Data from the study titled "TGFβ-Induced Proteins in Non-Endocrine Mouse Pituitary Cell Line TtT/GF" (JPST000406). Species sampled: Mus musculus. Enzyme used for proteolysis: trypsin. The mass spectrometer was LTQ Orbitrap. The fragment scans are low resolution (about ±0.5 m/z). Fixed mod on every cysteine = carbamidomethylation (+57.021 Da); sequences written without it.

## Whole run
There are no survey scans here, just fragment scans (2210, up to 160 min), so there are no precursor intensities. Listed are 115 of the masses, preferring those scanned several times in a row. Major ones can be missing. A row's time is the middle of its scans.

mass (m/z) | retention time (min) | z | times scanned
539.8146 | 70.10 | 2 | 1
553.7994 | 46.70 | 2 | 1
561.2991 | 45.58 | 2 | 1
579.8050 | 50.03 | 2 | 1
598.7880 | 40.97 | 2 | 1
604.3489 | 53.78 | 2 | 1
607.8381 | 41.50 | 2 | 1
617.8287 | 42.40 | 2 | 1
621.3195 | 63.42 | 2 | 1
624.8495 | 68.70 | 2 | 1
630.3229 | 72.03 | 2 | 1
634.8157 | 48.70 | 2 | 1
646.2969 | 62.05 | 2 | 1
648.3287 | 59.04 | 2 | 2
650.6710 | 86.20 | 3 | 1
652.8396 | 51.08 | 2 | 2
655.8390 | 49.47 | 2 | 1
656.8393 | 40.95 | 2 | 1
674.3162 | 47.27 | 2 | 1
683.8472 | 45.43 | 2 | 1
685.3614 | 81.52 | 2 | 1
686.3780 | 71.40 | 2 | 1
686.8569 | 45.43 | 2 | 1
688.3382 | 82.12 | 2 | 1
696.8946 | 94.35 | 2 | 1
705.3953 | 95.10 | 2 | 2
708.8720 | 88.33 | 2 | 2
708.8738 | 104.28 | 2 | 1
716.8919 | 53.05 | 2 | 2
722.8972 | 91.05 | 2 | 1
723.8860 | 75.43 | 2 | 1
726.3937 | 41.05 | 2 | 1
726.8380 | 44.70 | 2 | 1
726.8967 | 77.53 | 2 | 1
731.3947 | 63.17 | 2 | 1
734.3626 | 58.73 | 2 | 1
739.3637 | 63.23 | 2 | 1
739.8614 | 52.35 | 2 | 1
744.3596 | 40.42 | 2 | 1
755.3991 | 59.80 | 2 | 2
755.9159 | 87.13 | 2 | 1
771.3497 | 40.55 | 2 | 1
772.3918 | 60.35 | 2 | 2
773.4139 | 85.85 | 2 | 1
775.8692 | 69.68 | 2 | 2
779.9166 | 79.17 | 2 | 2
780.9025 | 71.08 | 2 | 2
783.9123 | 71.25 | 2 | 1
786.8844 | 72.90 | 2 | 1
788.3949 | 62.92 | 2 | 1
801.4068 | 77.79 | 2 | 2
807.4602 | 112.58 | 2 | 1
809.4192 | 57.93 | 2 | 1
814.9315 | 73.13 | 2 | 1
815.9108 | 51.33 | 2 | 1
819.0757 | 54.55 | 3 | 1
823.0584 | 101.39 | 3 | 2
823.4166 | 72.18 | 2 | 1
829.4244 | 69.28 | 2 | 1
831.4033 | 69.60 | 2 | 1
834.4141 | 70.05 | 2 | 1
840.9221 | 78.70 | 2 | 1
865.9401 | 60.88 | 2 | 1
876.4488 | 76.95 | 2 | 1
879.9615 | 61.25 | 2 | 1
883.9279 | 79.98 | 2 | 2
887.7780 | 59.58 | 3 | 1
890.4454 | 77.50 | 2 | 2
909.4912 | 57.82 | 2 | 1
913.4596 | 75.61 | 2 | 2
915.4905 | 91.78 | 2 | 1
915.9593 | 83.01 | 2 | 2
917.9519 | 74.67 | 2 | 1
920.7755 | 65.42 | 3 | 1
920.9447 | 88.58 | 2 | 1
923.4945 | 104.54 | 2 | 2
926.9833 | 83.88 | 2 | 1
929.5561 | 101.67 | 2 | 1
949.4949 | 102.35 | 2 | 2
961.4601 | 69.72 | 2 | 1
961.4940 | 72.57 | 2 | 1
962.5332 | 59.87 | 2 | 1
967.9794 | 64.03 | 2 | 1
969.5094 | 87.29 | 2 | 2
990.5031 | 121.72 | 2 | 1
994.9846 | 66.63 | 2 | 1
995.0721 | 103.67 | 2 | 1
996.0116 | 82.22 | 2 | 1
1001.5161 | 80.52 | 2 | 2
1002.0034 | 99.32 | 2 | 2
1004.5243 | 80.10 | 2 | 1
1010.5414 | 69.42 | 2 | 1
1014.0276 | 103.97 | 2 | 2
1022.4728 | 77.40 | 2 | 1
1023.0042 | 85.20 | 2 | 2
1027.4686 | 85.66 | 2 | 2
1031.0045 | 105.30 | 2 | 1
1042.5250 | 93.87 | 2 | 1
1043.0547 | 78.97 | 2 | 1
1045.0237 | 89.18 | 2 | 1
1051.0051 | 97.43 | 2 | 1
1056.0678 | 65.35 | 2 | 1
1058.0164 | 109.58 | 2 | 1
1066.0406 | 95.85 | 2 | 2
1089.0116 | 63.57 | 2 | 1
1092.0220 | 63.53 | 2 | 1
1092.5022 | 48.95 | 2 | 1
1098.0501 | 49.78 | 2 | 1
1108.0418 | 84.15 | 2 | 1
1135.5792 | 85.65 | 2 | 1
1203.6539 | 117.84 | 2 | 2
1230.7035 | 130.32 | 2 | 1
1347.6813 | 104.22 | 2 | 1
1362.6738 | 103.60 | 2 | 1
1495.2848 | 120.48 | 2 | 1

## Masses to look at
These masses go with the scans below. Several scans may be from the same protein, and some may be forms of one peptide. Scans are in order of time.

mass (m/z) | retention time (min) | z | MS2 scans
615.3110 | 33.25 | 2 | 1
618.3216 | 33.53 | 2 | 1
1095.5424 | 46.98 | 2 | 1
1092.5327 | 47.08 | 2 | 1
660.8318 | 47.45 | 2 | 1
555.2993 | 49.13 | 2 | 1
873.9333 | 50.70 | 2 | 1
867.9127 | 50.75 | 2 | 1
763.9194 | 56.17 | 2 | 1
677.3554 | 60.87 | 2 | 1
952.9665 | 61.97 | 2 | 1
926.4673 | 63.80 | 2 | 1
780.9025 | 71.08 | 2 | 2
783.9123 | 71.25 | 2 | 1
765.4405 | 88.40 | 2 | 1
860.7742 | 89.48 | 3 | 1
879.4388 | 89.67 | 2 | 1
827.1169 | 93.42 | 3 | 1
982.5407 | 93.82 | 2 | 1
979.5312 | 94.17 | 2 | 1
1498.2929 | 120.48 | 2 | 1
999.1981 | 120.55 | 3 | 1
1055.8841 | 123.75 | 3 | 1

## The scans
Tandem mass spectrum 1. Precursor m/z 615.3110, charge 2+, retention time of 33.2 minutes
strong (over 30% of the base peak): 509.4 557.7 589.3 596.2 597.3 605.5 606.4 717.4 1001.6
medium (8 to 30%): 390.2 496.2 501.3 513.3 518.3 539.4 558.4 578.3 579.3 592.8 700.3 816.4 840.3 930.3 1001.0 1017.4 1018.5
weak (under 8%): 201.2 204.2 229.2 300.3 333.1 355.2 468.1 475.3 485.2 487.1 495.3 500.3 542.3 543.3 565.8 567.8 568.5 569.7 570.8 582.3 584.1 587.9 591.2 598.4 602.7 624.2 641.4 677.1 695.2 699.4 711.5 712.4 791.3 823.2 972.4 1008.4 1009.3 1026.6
Assignments: 204.2 (y2 +GK); 333.1 (y3 +E); 390.2 (y4 +G); 518.3 (y6 +GA); 589.3 (y7 +A); 717.4 (y8 +Q); 816.4 (y9 +V); 1001.6 (y11 +AN); 501.3 (y11^2); 565.8 (y12^2 +E); 229.2 (b2 +VE); 300.3 (b3 +A); 513.3 (b5 +NV); 641.4 (b6 +Q); 712.4 (b7 +A); 840.3 (b9 +GA); 1026.6 (b11 +GE); 500.3 (y6-H2O); 700.3 (y8-NH3); 495.3 (b5-H2O); 496.2 (b5-NH3); 1008.4 (b11-H2O); 201.2 (a2); 606.4 (p-H2O^2)
Assignment: VEANVQAGAGEGK
Match probability: 99%
From: AHNAK nucleoprotein (Ahnak, E9Q616)

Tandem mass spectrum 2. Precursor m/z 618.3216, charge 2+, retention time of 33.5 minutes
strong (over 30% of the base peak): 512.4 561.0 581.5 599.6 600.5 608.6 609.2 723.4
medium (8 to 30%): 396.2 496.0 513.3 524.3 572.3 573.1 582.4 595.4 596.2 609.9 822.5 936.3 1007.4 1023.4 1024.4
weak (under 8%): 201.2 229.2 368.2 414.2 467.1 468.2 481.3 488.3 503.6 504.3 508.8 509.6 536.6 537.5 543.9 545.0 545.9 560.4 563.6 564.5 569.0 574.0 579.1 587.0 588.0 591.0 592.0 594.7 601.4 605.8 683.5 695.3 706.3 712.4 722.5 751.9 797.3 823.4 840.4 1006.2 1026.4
Relative to scan 1, the neutral mass is about 6.02 Da heavier. Shared peaks include scan 1's b2, b5, b7, b9 and b11. Moved by the same mass: that scan's y6 to 524.3, y7 to 595.4, y8 to 723.4, y9 to 822.5, y11 to 1007.4.
Assignments: 467.1 (y5); 524.3 (y6 +G); 595.4 (y7 +A); 723.4 (y8 +Q); 822.5 (y9 +V); 1007.4 (y11 +AN); 504.3 (y11^2); 229.2 (b2 +VE); 414.2 (b4 +AN); 513.3 (b5 +V); 712.4 (b7 +QA); 840.4 (b9 +GA); 1026.4 (b11 +GE); 706.3 (y8-NH3); 695.3 (b7-NH3); 201.2 (a2); 396.2 (b4-H2O or y4); 609.2 (p-H2O^2); 596.2 (y7 iso1)
Assignment: VEANVQAGAGEGK(+6)
Match probability: 99%
From: AHNAK nucleoprotein (Ahnak, E9Q616)

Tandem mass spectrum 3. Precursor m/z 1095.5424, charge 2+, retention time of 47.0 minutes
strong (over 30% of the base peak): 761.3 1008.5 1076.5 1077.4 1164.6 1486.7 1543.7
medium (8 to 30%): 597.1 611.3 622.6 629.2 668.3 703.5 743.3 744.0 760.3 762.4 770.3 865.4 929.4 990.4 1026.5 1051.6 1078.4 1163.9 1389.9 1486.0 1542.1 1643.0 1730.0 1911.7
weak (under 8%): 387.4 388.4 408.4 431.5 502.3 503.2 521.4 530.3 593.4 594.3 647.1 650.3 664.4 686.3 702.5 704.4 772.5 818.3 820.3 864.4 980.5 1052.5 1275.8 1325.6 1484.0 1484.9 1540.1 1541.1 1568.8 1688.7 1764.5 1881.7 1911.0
Assignments: 408.4 (y3 +VQR(+6)); 521.4 (y4 +L); 622.6 (y5 +T); 865.4 (y7 +QD); 980.5 (y8 +D); 1164.6 (y10 +PS); 1389.9 (y12 +PQ); 1486.7 (y13 +P); 744.0 (y13^2); 1543.7 (y14 +G); 772.5 (y14^2); 1643.0 (y15 +V); 1730.0 (y16 +S); 929.4 (y18^2 +GA); 1026.5 (b12); 1325.6 (b15 +PSD); 1568.8 (b17 +QD); 503.2 (y4-H2O); 1275.8 (y11-NH3); 530.3 (b7-H2O); 629.2 (b8-H2O); 686.3 (b9-H2O); 1008.5 (y20^2 or b12-H2O)
Assignment: SSGTGASVGPPQPSDQDTLVQR(+6)
Match probability: 99%
From: PDZ and LIM domain protein 5 (Pdlim5, Q8CI51)

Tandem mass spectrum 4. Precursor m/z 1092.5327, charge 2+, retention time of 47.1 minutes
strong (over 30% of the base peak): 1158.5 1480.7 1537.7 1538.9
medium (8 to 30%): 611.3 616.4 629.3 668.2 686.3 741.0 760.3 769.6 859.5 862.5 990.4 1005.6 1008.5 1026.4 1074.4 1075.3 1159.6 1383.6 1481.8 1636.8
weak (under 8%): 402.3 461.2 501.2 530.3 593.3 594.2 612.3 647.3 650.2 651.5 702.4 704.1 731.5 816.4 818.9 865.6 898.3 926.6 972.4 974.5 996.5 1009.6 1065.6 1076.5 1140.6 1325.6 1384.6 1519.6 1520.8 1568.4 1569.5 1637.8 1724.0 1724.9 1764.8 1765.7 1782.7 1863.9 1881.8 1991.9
Against scan 3, this peptide measures about 6.02 Da lighter. The peaks in common include scan 3's b12 and b15. Shifted by that mass: that scan's y3 to 402.3, y5 to 616.4, y7 to 859.5, y8 to 974.5, y10 to 1158.5.
Assignments: 402.3 (y3 +VQR); 616.4 (y5 +TL); 731.5 (y6 +D); 859.5 (y7 +Q); 974.5 (y8 +D); 1158.5 (y10 +PS); 1383.6 (y12 +PQ); 1480.7 (y13 +P); 741.0 (y13^2); 1537.7 (y14 +G); 769.6 (y14^2); 1636.8 (y15 +V); 818.9 (y15^2); 862.5 (y16^2 +S); 926.6 (y18^2 +GA); 1005.6 (y20^2 +GT); 461.2 (b6); 647.3 (b8 +SV); 704.1 (b9 +G); 898.3 (b11 +PP); 1026.4 (b12 +Q); 1325.6 (b15 +PSD); 1782.7 (b19); 1881.8 (b20 +V); 1140.6 (y10-H2O); 1520.8 (y14-NH3); 760.3 (y14-H2O^2); 629.3 (b8-H2O); 686.3 (b9-H2O); 1008.5 (b12-H2O); 1764.8 (b19-H2O); 1863.9 (b20-H2O); 1009.6 (b12-H2O iso1); 1159.6 (y10 iso1); 1384.6 (y12 iso1); 1481.8 (y13 iso1); 1538.9 (y14 iso1); 1637.8 (y15 iso1)
Assignment: SSGTGASVGPPQPSDQDTLVQR
Match probability: 99%
From: PDZ and LIM domain protein 5 (Pdlim5, Q8CI51)

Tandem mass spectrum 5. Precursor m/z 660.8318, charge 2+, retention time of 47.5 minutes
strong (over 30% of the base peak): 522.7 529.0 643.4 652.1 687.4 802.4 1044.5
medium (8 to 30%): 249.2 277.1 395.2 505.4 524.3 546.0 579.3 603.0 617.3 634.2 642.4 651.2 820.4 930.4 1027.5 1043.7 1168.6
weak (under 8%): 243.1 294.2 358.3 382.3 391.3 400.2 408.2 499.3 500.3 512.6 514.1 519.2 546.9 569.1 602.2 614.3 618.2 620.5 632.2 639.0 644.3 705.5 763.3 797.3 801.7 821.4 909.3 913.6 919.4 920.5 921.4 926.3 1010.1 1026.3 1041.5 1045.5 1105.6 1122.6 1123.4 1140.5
Assignments: 294.2 (y2 +LR(+6)); 395.2 (y3 +T); 524.3 (y4 +E); 687.4 (y5 +Y); 802.4 (y6 +D); 930.4 (y7 +Q); 1044.5 (y8 +N); 522.7 (y8^2); 579.3 (y9^2 +L); 277.1 (b2 +YL); 391.3 (b3 +N); 519.2 (b4 +Q); 634.2 (b5 +D); 797.3 (b6 +Y); 926.3 (b7 +E); 909.3 (b7-NH3); 1122.6 (b9-H2O); 1123.4 (b9-NH3); 249.2 (a2); 1027.5 (b8 or y8-NH3); 652.1 (p-H2O^2); 1045.5 (y8 iso1)
Assignment: YLNQDYETLR(+6)
Match probability: 99%
From: Calpain-2 catalytic subunit (Capn2, O08529)

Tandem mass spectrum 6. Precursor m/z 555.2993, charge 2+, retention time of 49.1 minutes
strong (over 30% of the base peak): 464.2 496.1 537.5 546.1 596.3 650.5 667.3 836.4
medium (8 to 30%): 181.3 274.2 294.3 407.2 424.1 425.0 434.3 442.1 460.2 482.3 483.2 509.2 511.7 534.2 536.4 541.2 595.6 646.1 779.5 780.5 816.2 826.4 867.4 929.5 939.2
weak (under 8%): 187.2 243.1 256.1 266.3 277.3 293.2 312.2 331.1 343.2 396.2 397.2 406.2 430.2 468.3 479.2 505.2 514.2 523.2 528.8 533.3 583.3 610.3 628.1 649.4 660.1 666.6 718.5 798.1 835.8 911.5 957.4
Assignments: 181.3 (y1 +R(+6)); 294.3 (y2 +L); 407.2 (y3 +L); 464.2 (y4 +G); 650.5 (y6 +VS); 779.5 (y7 +E); 836.4 (y8 +G); 511.7 (y10^2 +GE); 274.2 (b3 +SGE); 331.1 (b4 +G); 460.2 (b5 +E); 646.1 (b7 +VS); 816.2 (b9 +GL); 929.5 (b10 +L); 533.3 (y5-H2O); 534.2 (y5-NH3); 256.1 (b3-H2O); 442.1 (b5-H2O); 541.2 (b6-H2O); 628.1 (b7-H2O); 911.5 (b10-H2O); 546.1 (p-H2O^2); 780.5 (y7 iso1)
Assignment: SGEGEVSGLLR(+6)
Match probability: 99%
From: Transcription intermediary factor 1-beta (Trim28, Q62318)

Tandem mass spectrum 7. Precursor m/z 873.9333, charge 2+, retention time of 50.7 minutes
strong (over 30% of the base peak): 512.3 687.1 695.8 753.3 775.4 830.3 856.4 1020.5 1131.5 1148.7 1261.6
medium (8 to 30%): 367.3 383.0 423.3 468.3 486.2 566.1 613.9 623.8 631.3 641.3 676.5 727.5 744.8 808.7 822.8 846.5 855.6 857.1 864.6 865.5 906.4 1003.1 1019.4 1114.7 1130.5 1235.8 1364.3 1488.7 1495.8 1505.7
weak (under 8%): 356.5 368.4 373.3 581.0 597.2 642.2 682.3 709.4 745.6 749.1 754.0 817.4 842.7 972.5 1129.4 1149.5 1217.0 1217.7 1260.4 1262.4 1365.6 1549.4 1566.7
Assignments: 512.3 (y4); 641.3 (y5 +E); 775.4 (y6 +K(+6)); 906.4 (y7 +M); 1020.5 (y8 +N); 1148.7 (y9 +Q); 1261.6 (y10 +I); 631.3 (y10^2); 695.8 (y11^2 +E); 1505.7 (y12 +D); 753.3 (y12^2); 817.4 (y13^2 +Q); 486.2 (b4); 727.5 (b6 +IQ); 972.5 (b8 +NM); 1566.7 (b13); 1130.5 (y9-H2O); 1131.5 (y9-NH3); 1488.7 (y12-NH3); 468.3 (b4-H2O); 709.4 (b6-H2O); 1217.7 (b10-H2O); 642.2 (y5 iso1); 1149.5 (y9 iso1)
Assignment: LQDEIQNMK(+6)EEMAR(+6)
Match probability: 99%
From: Vimentin (Vim, P20152)

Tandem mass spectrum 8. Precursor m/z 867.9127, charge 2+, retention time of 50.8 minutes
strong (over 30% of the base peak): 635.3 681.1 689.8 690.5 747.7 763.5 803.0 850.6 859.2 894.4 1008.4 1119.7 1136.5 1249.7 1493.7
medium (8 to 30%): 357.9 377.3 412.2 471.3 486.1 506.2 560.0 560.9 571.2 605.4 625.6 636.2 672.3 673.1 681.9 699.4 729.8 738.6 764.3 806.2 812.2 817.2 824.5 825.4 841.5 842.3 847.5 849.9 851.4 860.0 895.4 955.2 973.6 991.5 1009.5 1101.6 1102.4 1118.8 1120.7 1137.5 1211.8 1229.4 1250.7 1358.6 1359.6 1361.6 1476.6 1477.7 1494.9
Compared with scan 7, the neutral mass is about 12.04 Da lighter. Recurring here: that scan's b4. Moved by the same mass: that scan's y6 to 763.5, y7 to 894.4, y8 to 1008.4, y9 to 1136.5, y10 to 1249.7.
Assignments: 377.3 (y3 +MAR); 506.2 (y4 +E); 635.3 (y5 +E); 763.5 (y6 +K); 894.4 (y7 +M); 1008.4 (y8 +N); 1136.5 (y9 +Q); 1249.7 (y10 +I); 689.8 (y11^2 +E); 1493.7 (y12 +D); 747.7 (y12^2); 486.1 (b4); 841.5 (b7 +IQN); 1358.6 (b11); 991.5 (y8-NH3); 1361.6 (y11-NH3); 571.2 (a5); 699.4 (a6); 859.2 (p-H2O^2); 636.2 (y5 iso1); 764.3 (y6 iso1); 895.4 (y7 iso1); 1009.5 (y8 iso1); 1137.5 (y9 iso1); 1250.7 (y10 iso1); 1359.6 (b11 iso1)
Assignment: LQDEIQNMKEEMAR
Match probability: 99%
From: Vimentin (Vim, P20152)

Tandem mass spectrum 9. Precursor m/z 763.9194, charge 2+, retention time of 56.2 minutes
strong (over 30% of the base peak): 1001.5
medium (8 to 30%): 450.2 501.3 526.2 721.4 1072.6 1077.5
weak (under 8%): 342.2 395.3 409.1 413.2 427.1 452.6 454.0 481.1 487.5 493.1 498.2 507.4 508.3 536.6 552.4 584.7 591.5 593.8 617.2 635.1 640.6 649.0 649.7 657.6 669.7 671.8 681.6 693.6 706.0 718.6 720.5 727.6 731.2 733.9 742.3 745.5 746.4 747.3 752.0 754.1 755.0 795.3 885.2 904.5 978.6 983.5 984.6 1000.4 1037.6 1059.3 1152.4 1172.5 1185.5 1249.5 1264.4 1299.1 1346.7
Assignments: 450.2 (y4); 904.5 (y9); 1001.5 (y10 +P); 501.3 (y10^2); 1072.6 (y11 +A); 526.2 (b5); 720.5 (b7 +PP); 1077.5 (b11); 983.5 (y10-H2O); 498.2 (a5)
Assignment: VEILAPPNGSVPGDR(+6)
Match probability: 99%
From: Aminoacyl tRNA synthase complex-interacting multifunctional protein 1 (Aimp1, P31230)

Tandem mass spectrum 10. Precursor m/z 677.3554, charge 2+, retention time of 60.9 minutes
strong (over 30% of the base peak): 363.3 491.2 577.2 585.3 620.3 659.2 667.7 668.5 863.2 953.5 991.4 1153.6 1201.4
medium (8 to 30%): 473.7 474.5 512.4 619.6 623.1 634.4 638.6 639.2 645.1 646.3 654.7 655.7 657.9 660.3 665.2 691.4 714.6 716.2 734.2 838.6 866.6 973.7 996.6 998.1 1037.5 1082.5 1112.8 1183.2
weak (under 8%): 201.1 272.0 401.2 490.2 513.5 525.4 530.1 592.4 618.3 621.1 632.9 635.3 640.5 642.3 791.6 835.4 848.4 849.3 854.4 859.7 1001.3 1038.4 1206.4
Assignments: 363.3 (y3 +PIK(+6)); 491.2 (y4 +Q); 620.3 (y5 +E); 691.4 (y6 +A); 838.6 (y7 +F); 953.5 (y8 +D); 1082.5 (y9 +E); 1153.6 (y10 +A); 577.2 (y10^2); 201.1 (b2 +SL); 272.0 (b3 +A); 401.2 (b4 +E); 734.2 (b7 +DFA); 863.2 (b8 +E); 991.4 (b9 +Q); 1201.4 (b11 +PI); 835.4 (a8); 668.5 (p-H2O^2)
Assignment: SLAEDFAEQPIK(+6)
Match probability: 99%
From: Hypoxia up-regulated protein 1 (Hyou1, Q9JKR6)

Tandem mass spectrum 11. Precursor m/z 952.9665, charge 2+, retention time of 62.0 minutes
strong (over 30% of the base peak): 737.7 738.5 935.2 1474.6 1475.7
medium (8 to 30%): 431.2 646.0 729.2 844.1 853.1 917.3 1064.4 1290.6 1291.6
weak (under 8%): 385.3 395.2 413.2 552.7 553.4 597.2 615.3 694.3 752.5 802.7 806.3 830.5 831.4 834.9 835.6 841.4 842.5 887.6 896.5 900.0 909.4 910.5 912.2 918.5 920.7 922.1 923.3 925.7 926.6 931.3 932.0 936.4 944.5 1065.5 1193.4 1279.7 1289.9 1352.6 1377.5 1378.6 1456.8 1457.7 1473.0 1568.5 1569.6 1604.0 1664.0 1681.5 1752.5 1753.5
Assignments: 553.4 (y5); 830.5 (y7 +NY); 917.3 (y8 +S); 1064.4 (y9 +F); 1290.6 (y11 +PE); 646.0 (y11^2); 1377.5 (y12 +S); 1474.6 (y13 +P); 737.7 (y13^2); 853.1 (y15^2 +TE); 431.2 (b4); 615.3 (b6 +PS); 841.4 (b8 +PE); 1352.6 (b12); 1568.5 (b14 +SE); 1681.5 (b15 +I); 1456.8 (y13-H2O); 844.1 (y15-H2O^2); 413.2 (b4-H2O); 694.3 (b7-H2O); 729.2 (y13-H2O^2 or y13-NH3^2); 842.5 (b8 iso1); 918.5 (y8 iso1); 1065.5 (y9 iso1); 1291.6 (y11 iso1); 1378.6 (y12 iso1); 1475.7 (y13 iso1); 1569.6 (b14 iso1)
Assignment: LSTEPSPEFSNYSEIAK(+6)
Match probability: 99%
From: Reticulon-4 (Rtn4, Q99P72)

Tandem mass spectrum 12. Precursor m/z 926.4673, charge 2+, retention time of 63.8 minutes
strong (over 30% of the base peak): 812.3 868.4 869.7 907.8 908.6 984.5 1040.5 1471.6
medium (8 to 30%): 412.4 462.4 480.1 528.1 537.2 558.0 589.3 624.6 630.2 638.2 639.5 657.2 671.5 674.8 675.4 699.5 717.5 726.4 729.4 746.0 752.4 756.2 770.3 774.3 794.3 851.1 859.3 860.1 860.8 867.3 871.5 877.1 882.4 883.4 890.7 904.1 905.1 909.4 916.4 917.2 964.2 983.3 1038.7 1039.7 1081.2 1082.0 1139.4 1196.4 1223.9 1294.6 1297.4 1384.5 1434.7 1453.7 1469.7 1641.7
Assignments: 868.4 (y9); 983.3 (y10 +D); 1040.5 (y11 +G); 1139.4 (y12 +V); 1196.4 (y13 +G); 1297.4 (y14 +T); 1384.5 (y15 +S); 1471.6 (y16 +S); 1641.7 (y18 +GI); 869.7 (y19^2 +P); 812.3 (b9); 984.5 (b11 +GD); 1453.7 (y16-H2O); 537.2 (b6-H2O); 638.2 (b7-H2O); 794.3 (b9-H2O or y8-NH3); 917.2 (p-H2O^2)
Assignment: IPGISSTGVGDGGNELGMGK(+6)
Match probability: 90%
From: D-glutamate cyclase, mitochondrial (Dglucy, Q8BH86)

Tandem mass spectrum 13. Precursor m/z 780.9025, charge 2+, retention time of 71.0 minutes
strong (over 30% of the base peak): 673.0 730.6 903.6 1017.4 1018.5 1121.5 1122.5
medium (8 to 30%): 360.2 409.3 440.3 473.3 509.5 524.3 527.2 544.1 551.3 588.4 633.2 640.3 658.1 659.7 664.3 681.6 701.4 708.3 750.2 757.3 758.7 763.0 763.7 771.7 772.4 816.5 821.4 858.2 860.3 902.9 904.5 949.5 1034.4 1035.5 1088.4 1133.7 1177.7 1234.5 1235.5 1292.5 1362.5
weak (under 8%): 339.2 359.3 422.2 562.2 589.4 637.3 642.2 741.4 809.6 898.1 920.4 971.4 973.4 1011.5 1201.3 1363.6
Assignments: 360.2 (y3 +NVK); 473.3 (y4 +L); 588.4 (y5 +D); 701.4 (y6 +I); 816.5 (y7 +D); 903.6 (y8 +S); 1034.4 (y9 +M); 1121.5 (y10 +S); 1234.5 (y11 +I); 730.6 (y13^2 +PQ); 440.3 (b4); 527.2 (b5 +S); 860.3 (b8 +MSD); 973.4 (b9 +I); 1088.4 (b10 +D); 1017.4 (y9-NH3); 673.0 (y12-H2O^2); 422.2 (b4-H2O); 640.3 (b6-H2O); 589.4 (y5 iso1); 904.5 (y8 iso1); 1035.5 (y9 iso1); 1122.5 (y10 iso1); 1235.5 (y11 iso1)
Assignment: TPQISMSDIDLNVK
Match probability: 99%
From: AHNAK nucleoprotein (Ahnak, E9Q616)

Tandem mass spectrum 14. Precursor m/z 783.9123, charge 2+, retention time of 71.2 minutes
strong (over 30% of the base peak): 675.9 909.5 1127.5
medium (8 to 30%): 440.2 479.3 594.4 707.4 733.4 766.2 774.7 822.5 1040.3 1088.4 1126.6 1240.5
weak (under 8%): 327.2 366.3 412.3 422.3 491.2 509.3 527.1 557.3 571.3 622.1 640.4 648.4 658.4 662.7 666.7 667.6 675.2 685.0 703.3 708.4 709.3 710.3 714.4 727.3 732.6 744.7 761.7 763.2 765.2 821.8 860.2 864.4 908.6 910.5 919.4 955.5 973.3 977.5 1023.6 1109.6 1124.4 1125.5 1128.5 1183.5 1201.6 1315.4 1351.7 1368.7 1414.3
Against scan 13, the neutral mass is about 6.02 Da heavier. Recurring here: that scan's b4, b5, b8, b9 and b10. Shifted by that mass: scan 13's y3 to 366.3, y4 to 479.3, y5 to 594.4, y6 to 707.4, y7 to 822.5.
Assignments: 366.3 (y3 +NVK(+6)); 479.3 (y4 +L); 594.4 (y5 +D); 707.4 (y6 +I); 822.5 (y7 +D); 909.5 (y8 +S); 1040.3 (y9 +M); 1127.5 (y10 +S); 1240.5 (y11 +I); 1368.7 (y12 +Q); 685.0 (y12^2); 733.4 (y13^2 +P); 327.2 (b3 +TPQ); 440.2 (b4 +I); 527.1 (b5 +S); 658.4 (b6 +M); 860.2 (b8 +SD); 973.3 (b9 +I); 1088.4 (b10 +D); 1201.6 (b11 +L); 1315.4 (b12 +N); 1109.6 (y10-H2O); 1351.7 (y12-NH3); 675.9 (y12-H2O^2); 422.3 (b4-H2O); 509.3 (b5-H2O); 640.4 (b6-H2O); 727.3 (b7-H2O); 955.5 (b9-H2O); 1183.5 (b11-H2O); 774.7 (p-H2O^2); 708.4 (y6 iso1); 910.5 (y8 iso1); 1128.5 (y10 iso1)
Assignment: TPQISMSDIDLNVK(+6)
Match probability: 99%
From: AHNAK nucleoprotein (Ahnak, E9Q616)

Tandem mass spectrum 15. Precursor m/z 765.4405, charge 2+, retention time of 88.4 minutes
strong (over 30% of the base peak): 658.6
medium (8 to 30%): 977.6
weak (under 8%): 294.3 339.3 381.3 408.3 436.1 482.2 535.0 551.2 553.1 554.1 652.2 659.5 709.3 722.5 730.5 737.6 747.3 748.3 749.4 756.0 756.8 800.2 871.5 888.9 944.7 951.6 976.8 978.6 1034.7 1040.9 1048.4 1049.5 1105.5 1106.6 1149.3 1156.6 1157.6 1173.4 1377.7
Assignments: 977.6 (y8); 1048.4 (y9 +A); 1105.5 (y10 +G); 658.6 (y12^2 +PL); 553.1 (b6); 554.1 (b6 iso1); 978.6 (y8 iso1); 1106.6 (y10 iso1)
Assignment: DVPLGAPLCIIVEK(+6)
Match probability: 90%
From: Dihydrolipoyllysine-residue acetyltransferase component of pyruvate dehydrogenase complex, mitochondrial (Dlat, Q8BMF4)

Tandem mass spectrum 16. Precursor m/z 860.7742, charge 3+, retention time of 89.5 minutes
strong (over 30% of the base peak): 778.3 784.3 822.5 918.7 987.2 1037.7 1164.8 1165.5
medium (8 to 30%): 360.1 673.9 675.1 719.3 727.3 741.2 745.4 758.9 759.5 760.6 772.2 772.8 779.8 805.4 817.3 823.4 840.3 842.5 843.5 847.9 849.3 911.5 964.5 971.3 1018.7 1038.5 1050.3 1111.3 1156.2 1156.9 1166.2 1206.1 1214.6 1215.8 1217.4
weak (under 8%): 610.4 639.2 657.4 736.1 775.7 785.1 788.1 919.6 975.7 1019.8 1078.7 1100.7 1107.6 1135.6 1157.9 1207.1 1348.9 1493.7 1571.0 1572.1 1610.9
Assignments: 759.5 (y6); 918.7 (y15^2); 987.2 (y16^2 +H); 1037.7 (y17^2 +T); 1111.3 (y18^2 +F); 784.3 (y19^3 +E); 822.5 (y20^3 +D); 360.1 (b3 +DDE); 745.4 (b6 +FTH); 1348.9 (b11); 675.1 (b11^2); 805.4 (b13^2 +VR(+6)); 911.5 (b15^2 +PD); 1100.7 (b18^2 +NTY); 1164.8 (b19^2 +E); 1214.6 (b20^2 +V); 778.3 (y19-H2O^3); 727.3 (b6-H2O); 840.3 (b7-H2O); 1156.2 (b19-H2O^2); 673.9 (y11^2 or b17-H2O^3); 1206.1 (b20-H2O^2 or b20-NH3^2); 760.6 (y6 iso1)
Assignment: DDEFTHLYTLIVR(+6)PDNTYEVK(+6)
Match probability: 99%
From: Calreticulin (Calr, P14211)

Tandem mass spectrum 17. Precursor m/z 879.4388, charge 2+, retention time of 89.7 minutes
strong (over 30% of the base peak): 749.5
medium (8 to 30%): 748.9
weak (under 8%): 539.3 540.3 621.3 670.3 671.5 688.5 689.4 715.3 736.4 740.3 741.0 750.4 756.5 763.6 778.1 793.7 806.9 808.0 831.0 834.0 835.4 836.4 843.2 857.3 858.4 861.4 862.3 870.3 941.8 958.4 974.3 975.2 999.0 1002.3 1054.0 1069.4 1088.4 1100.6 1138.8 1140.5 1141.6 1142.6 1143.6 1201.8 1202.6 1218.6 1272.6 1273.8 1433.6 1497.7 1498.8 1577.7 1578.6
Assignments: 540.3 (y4); 974.3 (y8); 1088.4 (y9 +N); 749.5 (y14^2); 670.3 (b7); 740.3 (y14-H2O^2); 671.5 (b7 iso1); 975.2 (y8 iso1)
Assignment: FIPGAALNSMTDMLDR(+6)
Match probability: 99%
From: Isoleucine--tRNA ligase, mitochondrial (Iars2, Q8BIJ6)

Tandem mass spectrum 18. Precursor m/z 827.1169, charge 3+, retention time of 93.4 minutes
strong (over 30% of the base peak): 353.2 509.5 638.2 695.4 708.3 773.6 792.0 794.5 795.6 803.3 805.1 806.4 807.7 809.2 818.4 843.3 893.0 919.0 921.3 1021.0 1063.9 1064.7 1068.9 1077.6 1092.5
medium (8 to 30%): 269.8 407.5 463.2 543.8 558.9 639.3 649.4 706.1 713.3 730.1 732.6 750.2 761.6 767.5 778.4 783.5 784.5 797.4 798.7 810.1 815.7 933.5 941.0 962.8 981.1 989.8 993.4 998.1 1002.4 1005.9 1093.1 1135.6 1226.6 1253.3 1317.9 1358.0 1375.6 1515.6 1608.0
Assignments: 353.2 (y3 +GDR(+6)); 509.5 (y5 +GV); 638.2 (y6 +E); 695.4 (y7 +G); 794.5 (y8 +V); 1608.0 (y17); 1135.6 (y24^2); 815.7 (b8); 1317.9 (b14); 843.3 (b18^2); 893.0 (b19^2 +V); 921.3 (b20^2 +G); 1092.5 (b24^2); 730.1 (y16-H2O^2); 1005.9 (b22-H2O^2); 1063.9 (y11 or b23^2); 795.6 (y8 iso1)
Assignment: LPPLPVTPGMEGAGVVVAVGEGVGDR(+6)
Match probability: 90%
From: Synaptic vesicle membrane protein VAT-1 homolog (Vat1, Q62465)

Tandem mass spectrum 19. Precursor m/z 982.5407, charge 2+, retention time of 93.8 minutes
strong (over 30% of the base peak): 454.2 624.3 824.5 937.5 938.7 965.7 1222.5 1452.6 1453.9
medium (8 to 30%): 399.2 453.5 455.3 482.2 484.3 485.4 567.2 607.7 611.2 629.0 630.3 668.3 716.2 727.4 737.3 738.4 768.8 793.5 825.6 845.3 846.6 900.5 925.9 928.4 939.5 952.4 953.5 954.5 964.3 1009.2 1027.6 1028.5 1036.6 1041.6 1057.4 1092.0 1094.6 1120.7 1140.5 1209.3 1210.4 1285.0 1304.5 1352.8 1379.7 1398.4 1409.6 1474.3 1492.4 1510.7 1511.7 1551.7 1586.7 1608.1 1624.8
Assignments: 454.2 (y4); 567.2 (y5 +L); 624.3 (y6 +G); 737.3 (y7 +L); 824.5 (y8 +S); 937.5 (y9 +I); 1036.6 (y10 +V); 1222.5 (y12 +GE); 1452.6 (y14 +TE); 1551.7 (y15 +V); 925.9 (y18^2 +PSD); 928.4 (b9); 1027.6 (b10 +V); 1140.5 (b11 +I); 1510.7 (b15); 1379.7 (b14-H2O); 455.3 (y4 iso1); 825.6 (y8 iso1); 1028.5 (b10 iso1); 1511.7 (b15 iso1)
Assignment: LPSDVTEGEVISLGLPFGK(+6)
Match probability: 99%
From: Polypyrimidine tract-binding protein 1 (Ptbp1, P17225)

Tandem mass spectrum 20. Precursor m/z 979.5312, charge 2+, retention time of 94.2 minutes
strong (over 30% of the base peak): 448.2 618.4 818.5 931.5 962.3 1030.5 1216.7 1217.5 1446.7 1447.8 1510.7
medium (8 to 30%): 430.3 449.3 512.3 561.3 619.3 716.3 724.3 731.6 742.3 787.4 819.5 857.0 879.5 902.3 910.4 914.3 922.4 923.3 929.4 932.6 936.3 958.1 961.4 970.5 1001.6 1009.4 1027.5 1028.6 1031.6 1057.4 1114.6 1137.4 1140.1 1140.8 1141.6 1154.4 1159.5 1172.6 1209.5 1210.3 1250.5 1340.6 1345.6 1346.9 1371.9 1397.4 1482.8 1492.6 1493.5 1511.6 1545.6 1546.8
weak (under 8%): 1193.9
Relative to scan 19, the neutral mass is about 6.02 Da lighter. Recurring here: that scan's b10 and b15. Moved by the same mass: scan 19's y4 to 448.2, y5 to 561.3, y6 to 618.4, y7 to 731.6, y8 to 818.5.
Assignments: 448.2 (y4); 561.3 (y5 +L); 618.4 (y6 +G); 731.6 (y7 +L); 818.5 (y8 +S); 931.5 (y9 +I); 1030.5 (y10 +V); 1159.5 (y11 +E); 1216.7 (y12 +G); 1345.6 (y13 +E); 1446.7 (y14 +T); 1545.6 (y15 +V); 512.3 (b5); 742.3 (b7 +TE); 1027.5 (b10 +GEV); 1340.6 (b13 +ISL); 1510.7 (b15 +GL); 724.3 (b7-H2O); 910.4 (b9-H2O); 1009.4 (b10-H2O); 1209.5 (b12-H2O); 970.5 (p-H2O^2); 449.3 (y4 iso1); 619.3 (y6 iso1); 819.5 (y8 iso1); 932.6 (y9 iso1); 1028.6 (b10 iso1); 1031.6 (y10 iso1); 1210.3 (b12-H2O iso1); 1217.5 (y12 iso1); 1447.8 (y14 iso1); 1511.6 (b15 iso1); 1546.8 (y15 iso1)
Assignment: LPSDVTEGEVISLGLPFGK
Match probability: 99%
From: Polypyrimidine tract-binding protein 1 (Ptbp1, P17225)

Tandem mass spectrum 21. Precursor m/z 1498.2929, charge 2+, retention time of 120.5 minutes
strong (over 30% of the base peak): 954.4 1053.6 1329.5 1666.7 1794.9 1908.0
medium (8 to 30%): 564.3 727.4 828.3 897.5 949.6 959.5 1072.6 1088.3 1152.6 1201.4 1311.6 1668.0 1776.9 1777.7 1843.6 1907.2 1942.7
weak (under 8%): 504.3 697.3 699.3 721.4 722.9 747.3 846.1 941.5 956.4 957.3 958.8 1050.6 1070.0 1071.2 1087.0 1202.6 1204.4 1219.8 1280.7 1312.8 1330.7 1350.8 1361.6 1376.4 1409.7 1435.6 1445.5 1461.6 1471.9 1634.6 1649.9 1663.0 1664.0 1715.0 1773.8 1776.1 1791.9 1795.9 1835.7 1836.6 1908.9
Assignments: 564.3 (y5); 727.4 (y6 +Y); 897.5 (y8 +GI); 954.4 (y9 +G); 1053.6 (y10 +V); 1152.6 (y11 +V); 1280.7 (y12 +Q); 1409.7 (y13 +E); 1666.7 (y15 +CP); 1794.9 (y16 +Q); 1908.0 (y17 +I); 747.3 (b6); 959.5 (b8 +LV); 1088.3 (b9 +E); 1201.4 (b10 +I); 1329.5 (b11 +Q); 1843.6 (b15); 1942.7 (b16 +V); 1649.9 (y15-NH3); 1776.9 (y16-H2O); 1777.7 (y16-NH3); 941.5 (b8-H2O); 1461.6 (a12); 1311.6 (b11-H2O or y23^2); 1330.7 (b11 iso1); 1795.9 (y16 iso1); 1908.9 (y17 iso1)
Assignment: LMEPIYLVEIQCPEQVVGGIYGVLNR(+6)
Match probability: 98%
From: Elongation factor 2 (Eef2, P58252)

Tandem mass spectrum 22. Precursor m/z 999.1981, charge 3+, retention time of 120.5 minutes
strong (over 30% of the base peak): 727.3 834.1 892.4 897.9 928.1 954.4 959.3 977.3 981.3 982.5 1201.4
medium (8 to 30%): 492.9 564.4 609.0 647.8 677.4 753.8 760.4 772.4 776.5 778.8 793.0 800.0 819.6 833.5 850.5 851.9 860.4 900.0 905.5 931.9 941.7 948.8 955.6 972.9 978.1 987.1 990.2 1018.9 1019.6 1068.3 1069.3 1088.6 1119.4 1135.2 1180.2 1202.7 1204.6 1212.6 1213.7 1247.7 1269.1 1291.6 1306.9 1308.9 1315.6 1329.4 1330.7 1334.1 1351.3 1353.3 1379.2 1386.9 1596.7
The same neutral mass as scan 21, at another charge and at about the same time. Shared peaks include that scan's b8, b9, b10, b11, y5, y6 and y9.
Assignments: 564.4 (y5); 727.3 (y6 +Y); 954.4 (y9 +GGI); 753.8 (y14^2); 834.1 (y15^2 +C); 897.9 (y16^2 +Q); 1018.9 (y18^2 +EI); 1068.3 (y19^2 +V); 860.4 (b7); 959.3 (b8 +V); 1088.6 (b9 +E); 1201.4 (b10 +I); 1329.4 (b11 +Q); 1135.2 (b20^2); 1351.3 (b24^2)
Assignment: LMEPIYLVEIQCPEQVVGGIYGVLNR(+6)
Match probability: 90%
From: Elongation factor 2 (Eef2, P58252)

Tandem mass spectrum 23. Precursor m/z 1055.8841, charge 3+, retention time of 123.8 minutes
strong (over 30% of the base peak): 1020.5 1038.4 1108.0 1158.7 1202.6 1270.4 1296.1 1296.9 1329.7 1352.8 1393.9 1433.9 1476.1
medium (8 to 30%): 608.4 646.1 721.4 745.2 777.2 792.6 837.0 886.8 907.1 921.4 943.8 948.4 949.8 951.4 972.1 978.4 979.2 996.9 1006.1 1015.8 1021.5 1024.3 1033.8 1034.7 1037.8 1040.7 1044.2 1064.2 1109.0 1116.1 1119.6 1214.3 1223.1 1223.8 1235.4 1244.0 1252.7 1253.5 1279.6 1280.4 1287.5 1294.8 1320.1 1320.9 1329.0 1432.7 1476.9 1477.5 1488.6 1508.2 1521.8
Assignments: 608.4 (y5); 721.4 (y6 +I); 792.6 (y7 +A); 921.4 (y8 +E); 1020.5 (y9 +V); 1119.6 (y10 +V); 837.0 (y15^2); 886.8 (y16^2 +V); 1108.0 (y21^2); 1158.7 (y22^2 +T); 1202.6 (y23^2 +S); 1252.7 (y24^2 +T); 1296.1 (y25^2 +S); 1352.8 (y26^2 +L); 1432.7 (y27^2 +C); 1476.1 (y28^2 +S); 951.4 (b9); 1024.3 (b20^2); 1223.1 (b24^2); 1279.6 (b25^2 +I); 1393.9 (b27^2 +VE); 1214.3 (b24-H2O^2); 1021.5 (y9 iso1)
Assignment: TLSCLSTSTDAASVVHSTDLVVEAIVENLK(+6)
Match probability: 99%
From: Hydroxyacyl-coenzyme A dehydrogenase, mitochondrial (Hadh, Q61425)

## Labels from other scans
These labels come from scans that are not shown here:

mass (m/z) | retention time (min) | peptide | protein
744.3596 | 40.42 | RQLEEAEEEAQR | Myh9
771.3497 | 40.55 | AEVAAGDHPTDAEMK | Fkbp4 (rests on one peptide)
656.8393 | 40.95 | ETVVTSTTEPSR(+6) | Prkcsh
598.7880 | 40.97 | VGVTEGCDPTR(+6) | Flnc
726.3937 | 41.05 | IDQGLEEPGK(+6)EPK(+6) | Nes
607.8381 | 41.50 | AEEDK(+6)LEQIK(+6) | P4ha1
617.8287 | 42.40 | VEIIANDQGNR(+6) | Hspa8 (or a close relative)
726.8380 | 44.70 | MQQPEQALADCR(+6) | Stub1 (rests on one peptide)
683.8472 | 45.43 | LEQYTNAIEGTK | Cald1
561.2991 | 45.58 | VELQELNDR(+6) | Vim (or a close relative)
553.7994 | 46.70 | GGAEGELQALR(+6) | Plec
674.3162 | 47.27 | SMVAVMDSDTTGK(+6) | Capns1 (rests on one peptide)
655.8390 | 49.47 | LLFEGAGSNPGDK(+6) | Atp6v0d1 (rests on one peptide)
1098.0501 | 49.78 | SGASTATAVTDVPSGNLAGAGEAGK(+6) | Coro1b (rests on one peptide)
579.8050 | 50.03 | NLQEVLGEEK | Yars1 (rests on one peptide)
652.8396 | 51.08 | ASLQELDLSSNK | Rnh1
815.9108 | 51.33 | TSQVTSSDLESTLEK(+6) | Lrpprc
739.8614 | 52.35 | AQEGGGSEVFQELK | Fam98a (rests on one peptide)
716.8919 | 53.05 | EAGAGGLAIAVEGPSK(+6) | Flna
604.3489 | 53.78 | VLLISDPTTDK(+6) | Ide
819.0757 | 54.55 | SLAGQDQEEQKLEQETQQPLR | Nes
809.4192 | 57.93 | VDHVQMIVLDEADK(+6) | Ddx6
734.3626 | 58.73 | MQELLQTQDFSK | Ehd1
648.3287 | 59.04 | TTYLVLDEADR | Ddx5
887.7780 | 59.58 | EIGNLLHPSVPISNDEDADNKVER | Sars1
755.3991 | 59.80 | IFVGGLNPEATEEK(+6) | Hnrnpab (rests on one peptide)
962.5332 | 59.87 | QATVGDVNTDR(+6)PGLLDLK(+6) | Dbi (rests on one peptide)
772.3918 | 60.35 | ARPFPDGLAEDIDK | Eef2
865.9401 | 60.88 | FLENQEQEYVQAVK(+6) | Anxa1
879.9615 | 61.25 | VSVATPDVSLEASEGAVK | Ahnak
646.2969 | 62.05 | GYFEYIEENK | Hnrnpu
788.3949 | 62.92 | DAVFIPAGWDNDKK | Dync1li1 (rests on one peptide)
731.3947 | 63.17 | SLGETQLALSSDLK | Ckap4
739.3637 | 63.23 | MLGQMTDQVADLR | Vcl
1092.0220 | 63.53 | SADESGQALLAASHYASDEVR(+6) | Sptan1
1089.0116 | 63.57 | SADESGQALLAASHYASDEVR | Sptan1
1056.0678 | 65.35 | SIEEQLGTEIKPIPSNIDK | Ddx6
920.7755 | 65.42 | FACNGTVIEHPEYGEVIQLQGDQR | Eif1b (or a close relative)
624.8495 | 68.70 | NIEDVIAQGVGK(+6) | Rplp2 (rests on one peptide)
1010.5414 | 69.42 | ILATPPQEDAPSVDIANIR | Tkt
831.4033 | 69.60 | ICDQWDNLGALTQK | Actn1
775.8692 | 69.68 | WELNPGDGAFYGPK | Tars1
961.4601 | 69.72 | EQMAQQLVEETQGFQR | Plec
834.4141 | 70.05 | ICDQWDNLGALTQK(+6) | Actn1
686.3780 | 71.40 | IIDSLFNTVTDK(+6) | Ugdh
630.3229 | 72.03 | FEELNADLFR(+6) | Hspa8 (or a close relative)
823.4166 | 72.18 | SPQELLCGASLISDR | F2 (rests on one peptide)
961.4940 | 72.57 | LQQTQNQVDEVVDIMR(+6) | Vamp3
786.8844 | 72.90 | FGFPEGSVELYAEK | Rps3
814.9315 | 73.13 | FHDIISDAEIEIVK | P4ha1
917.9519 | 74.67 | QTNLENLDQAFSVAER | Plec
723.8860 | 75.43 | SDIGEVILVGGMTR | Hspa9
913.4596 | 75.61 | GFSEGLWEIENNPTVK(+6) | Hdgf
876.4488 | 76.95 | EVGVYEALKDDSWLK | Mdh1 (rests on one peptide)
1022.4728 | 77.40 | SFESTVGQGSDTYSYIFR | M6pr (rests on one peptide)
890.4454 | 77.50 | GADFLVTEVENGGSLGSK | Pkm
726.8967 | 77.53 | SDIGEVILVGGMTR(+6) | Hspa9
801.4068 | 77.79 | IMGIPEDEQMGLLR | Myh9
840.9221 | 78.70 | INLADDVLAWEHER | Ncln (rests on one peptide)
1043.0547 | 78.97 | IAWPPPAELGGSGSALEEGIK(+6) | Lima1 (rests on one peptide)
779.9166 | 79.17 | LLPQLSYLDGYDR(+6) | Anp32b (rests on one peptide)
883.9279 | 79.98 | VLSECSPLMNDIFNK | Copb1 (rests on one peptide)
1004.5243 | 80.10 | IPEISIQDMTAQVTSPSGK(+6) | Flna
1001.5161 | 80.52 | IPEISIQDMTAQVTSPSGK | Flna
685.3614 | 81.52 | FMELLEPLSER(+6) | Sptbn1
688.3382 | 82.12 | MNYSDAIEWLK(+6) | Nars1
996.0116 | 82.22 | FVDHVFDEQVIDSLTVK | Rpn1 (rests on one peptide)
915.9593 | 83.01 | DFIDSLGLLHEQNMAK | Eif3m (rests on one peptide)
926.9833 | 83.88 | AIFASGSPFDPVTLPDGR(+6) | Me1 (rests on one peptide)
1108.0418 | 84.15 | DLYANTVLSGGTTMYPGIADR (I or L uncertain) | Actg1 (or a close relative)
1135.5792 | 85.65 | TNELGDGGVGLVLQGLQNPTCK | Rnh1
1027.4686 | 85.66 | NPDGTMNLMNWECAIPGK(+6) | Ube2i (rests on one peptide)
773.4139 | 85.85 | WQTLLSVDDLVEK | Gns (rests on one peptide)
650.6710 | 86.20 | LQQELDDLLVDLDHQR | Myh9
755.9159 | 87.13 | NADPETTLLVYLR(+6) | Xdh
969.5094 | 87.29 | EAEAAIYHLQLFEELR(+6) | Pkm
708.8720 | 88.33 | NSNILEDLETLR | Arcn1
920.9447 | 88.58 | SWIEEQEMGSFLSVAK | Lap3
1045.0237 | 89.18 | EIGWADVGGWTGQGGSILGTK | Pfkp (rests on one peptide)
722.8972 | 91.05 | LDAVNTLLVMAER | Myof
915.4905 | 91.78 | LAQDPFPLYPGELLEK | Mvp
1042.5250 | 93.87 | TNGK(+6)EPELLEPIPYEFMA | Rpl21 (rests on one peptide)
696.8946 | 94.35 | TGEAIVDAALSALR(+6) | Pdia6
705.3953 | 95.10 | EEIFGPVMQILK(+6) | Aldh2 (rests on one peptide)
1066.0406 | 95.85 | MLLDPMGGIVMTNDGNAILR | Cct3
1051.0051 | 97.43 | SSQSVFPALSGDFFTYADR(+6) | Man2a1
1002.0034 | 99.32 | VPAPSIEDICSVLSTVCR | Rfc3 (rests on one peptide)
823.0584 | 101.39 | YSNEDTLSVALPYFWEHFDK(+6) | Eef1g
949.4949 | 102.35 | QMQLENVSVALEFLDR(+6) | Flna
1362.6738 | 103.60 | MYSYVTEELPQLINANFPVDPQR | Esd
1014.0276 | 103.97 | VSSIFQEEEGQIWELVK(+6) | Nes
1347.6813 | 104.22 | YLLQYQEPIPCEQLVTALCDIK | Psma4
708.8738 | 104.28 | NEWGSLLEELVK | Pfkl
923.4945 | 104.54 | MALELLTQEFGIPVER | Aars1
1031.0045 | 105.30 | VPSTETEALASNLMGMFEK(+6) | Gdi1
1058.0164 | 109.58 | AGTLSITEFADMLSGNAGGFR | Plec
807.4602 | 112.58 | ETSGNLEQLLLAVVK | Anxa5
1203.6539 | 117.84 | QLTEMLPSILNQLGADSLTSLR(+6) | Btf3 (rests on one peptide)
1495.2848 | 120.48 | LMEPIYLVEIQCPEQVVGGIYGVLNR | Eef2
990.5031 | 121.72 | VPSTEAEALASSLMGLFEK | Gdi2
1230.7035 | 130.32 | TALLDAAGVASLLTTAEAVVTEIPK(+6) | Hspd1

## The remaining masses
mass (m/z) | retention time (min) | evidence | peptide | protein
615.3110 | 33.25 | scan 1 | VEANVQAGAGEGK | Ahnak
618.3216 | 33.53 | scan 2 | VEANVQAGAGEGK(+6) | Ahnak
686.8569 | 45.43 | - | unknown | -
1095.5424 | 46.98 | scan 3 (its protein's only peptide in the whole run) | SSGTGASVGPPQPSDQDTLVQR(+6) | Pdlim5 (rests on one peptide)
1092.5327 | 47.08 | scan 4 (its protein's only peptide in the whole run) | SSGTGASVGPPQPSDQDTLVQR | Pdlim5 (rests on one peptide)
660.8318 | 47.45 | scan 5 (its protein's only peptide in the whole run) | YLNQDYETLR(+6) | Capn2 (rests on one peptide)
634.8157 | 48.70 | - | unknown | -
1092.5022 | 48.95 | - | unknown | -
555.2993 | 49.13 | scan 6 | SGEGEVSGLLR(+6) | Trim28
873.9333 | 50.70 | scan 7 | LQDEIQNMK(+6)EEMAR(+6) | Vim
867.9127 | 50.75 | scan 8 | LQDEIQNMKEEMAR | Vim
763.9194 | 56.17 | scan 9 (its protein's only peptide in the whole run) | VEILAPPNGSVPGDR(+6) | Aimp1 (rests on one peptide)
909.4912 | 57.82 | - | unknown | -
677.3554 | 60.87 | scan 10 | SLAEDFAEQPIK(+6) | Hyou1
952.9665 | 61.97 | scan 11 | LSTEPSPEFSNYSEIAK(+6) | Rtn4
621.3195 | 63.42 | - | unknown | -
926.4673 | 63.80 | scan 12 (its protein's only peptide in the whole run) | IPGISSTGVGDGGNELGMGK(+6) | Dglucy (rests on one peptide)
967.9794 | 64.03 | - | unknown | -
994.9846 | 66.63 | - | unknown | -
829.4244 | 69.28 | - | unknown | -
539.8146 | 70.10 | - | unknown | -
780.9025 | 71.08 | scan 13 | TPQISMSDIDLNVK | Ahnak
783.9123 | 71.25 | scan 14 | TPQISMSDIDLNVK(+6) | Ahnak
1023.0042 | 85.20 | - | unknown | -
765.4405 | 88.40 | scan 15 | DVPLGAPLCIIVEK(+6) | Dlat
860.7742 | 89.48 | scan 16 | DDEFTHLYTLIVR(+6)PDNTYEVK(+6) | Calr
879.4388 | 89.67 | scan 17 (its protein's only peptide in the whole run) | FIPGAALNSMTDMLDR(+6) | Iars2 (rests on one peptide)
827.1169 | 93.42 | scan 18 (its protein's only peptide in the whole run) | LPPLPVTPGMEGAGVVVAVGEGVGDR(+6) | Vat1 (rests on one peptide)
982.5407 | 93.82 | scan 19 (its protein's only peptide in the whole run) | LPSDVTEGEVISLGLPFGK(+6) | Ptbp1 (rests on one peptide)
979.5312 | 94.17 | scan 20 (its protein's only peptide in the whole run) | LPSDVTEGEVISLGLPFGK | Ptbp1 (rests on one peptide)
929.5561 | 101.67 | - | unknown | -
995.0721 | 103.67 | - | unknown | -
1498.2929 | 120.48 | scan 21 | LMEPIYLVEIQCPEQVVGGIYGVLNR(+6) | Eef2
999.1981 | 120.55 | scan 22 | LMEPIYLVEIQCPEQVVGGIYGVLNR(+6) | Eef2
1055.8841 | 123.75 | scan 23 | TLSCLSTSTDAASVVHSTDLVVEAIVENLK(+6) | Hadh

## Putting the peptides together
- Scans 1, 2, 13 and 14: 2 peptides of AHNAK nucleoprotein (Ahnak, E9Q616). These scans cover residues 4294-4307 and 5460-5472 of its 5656 residues.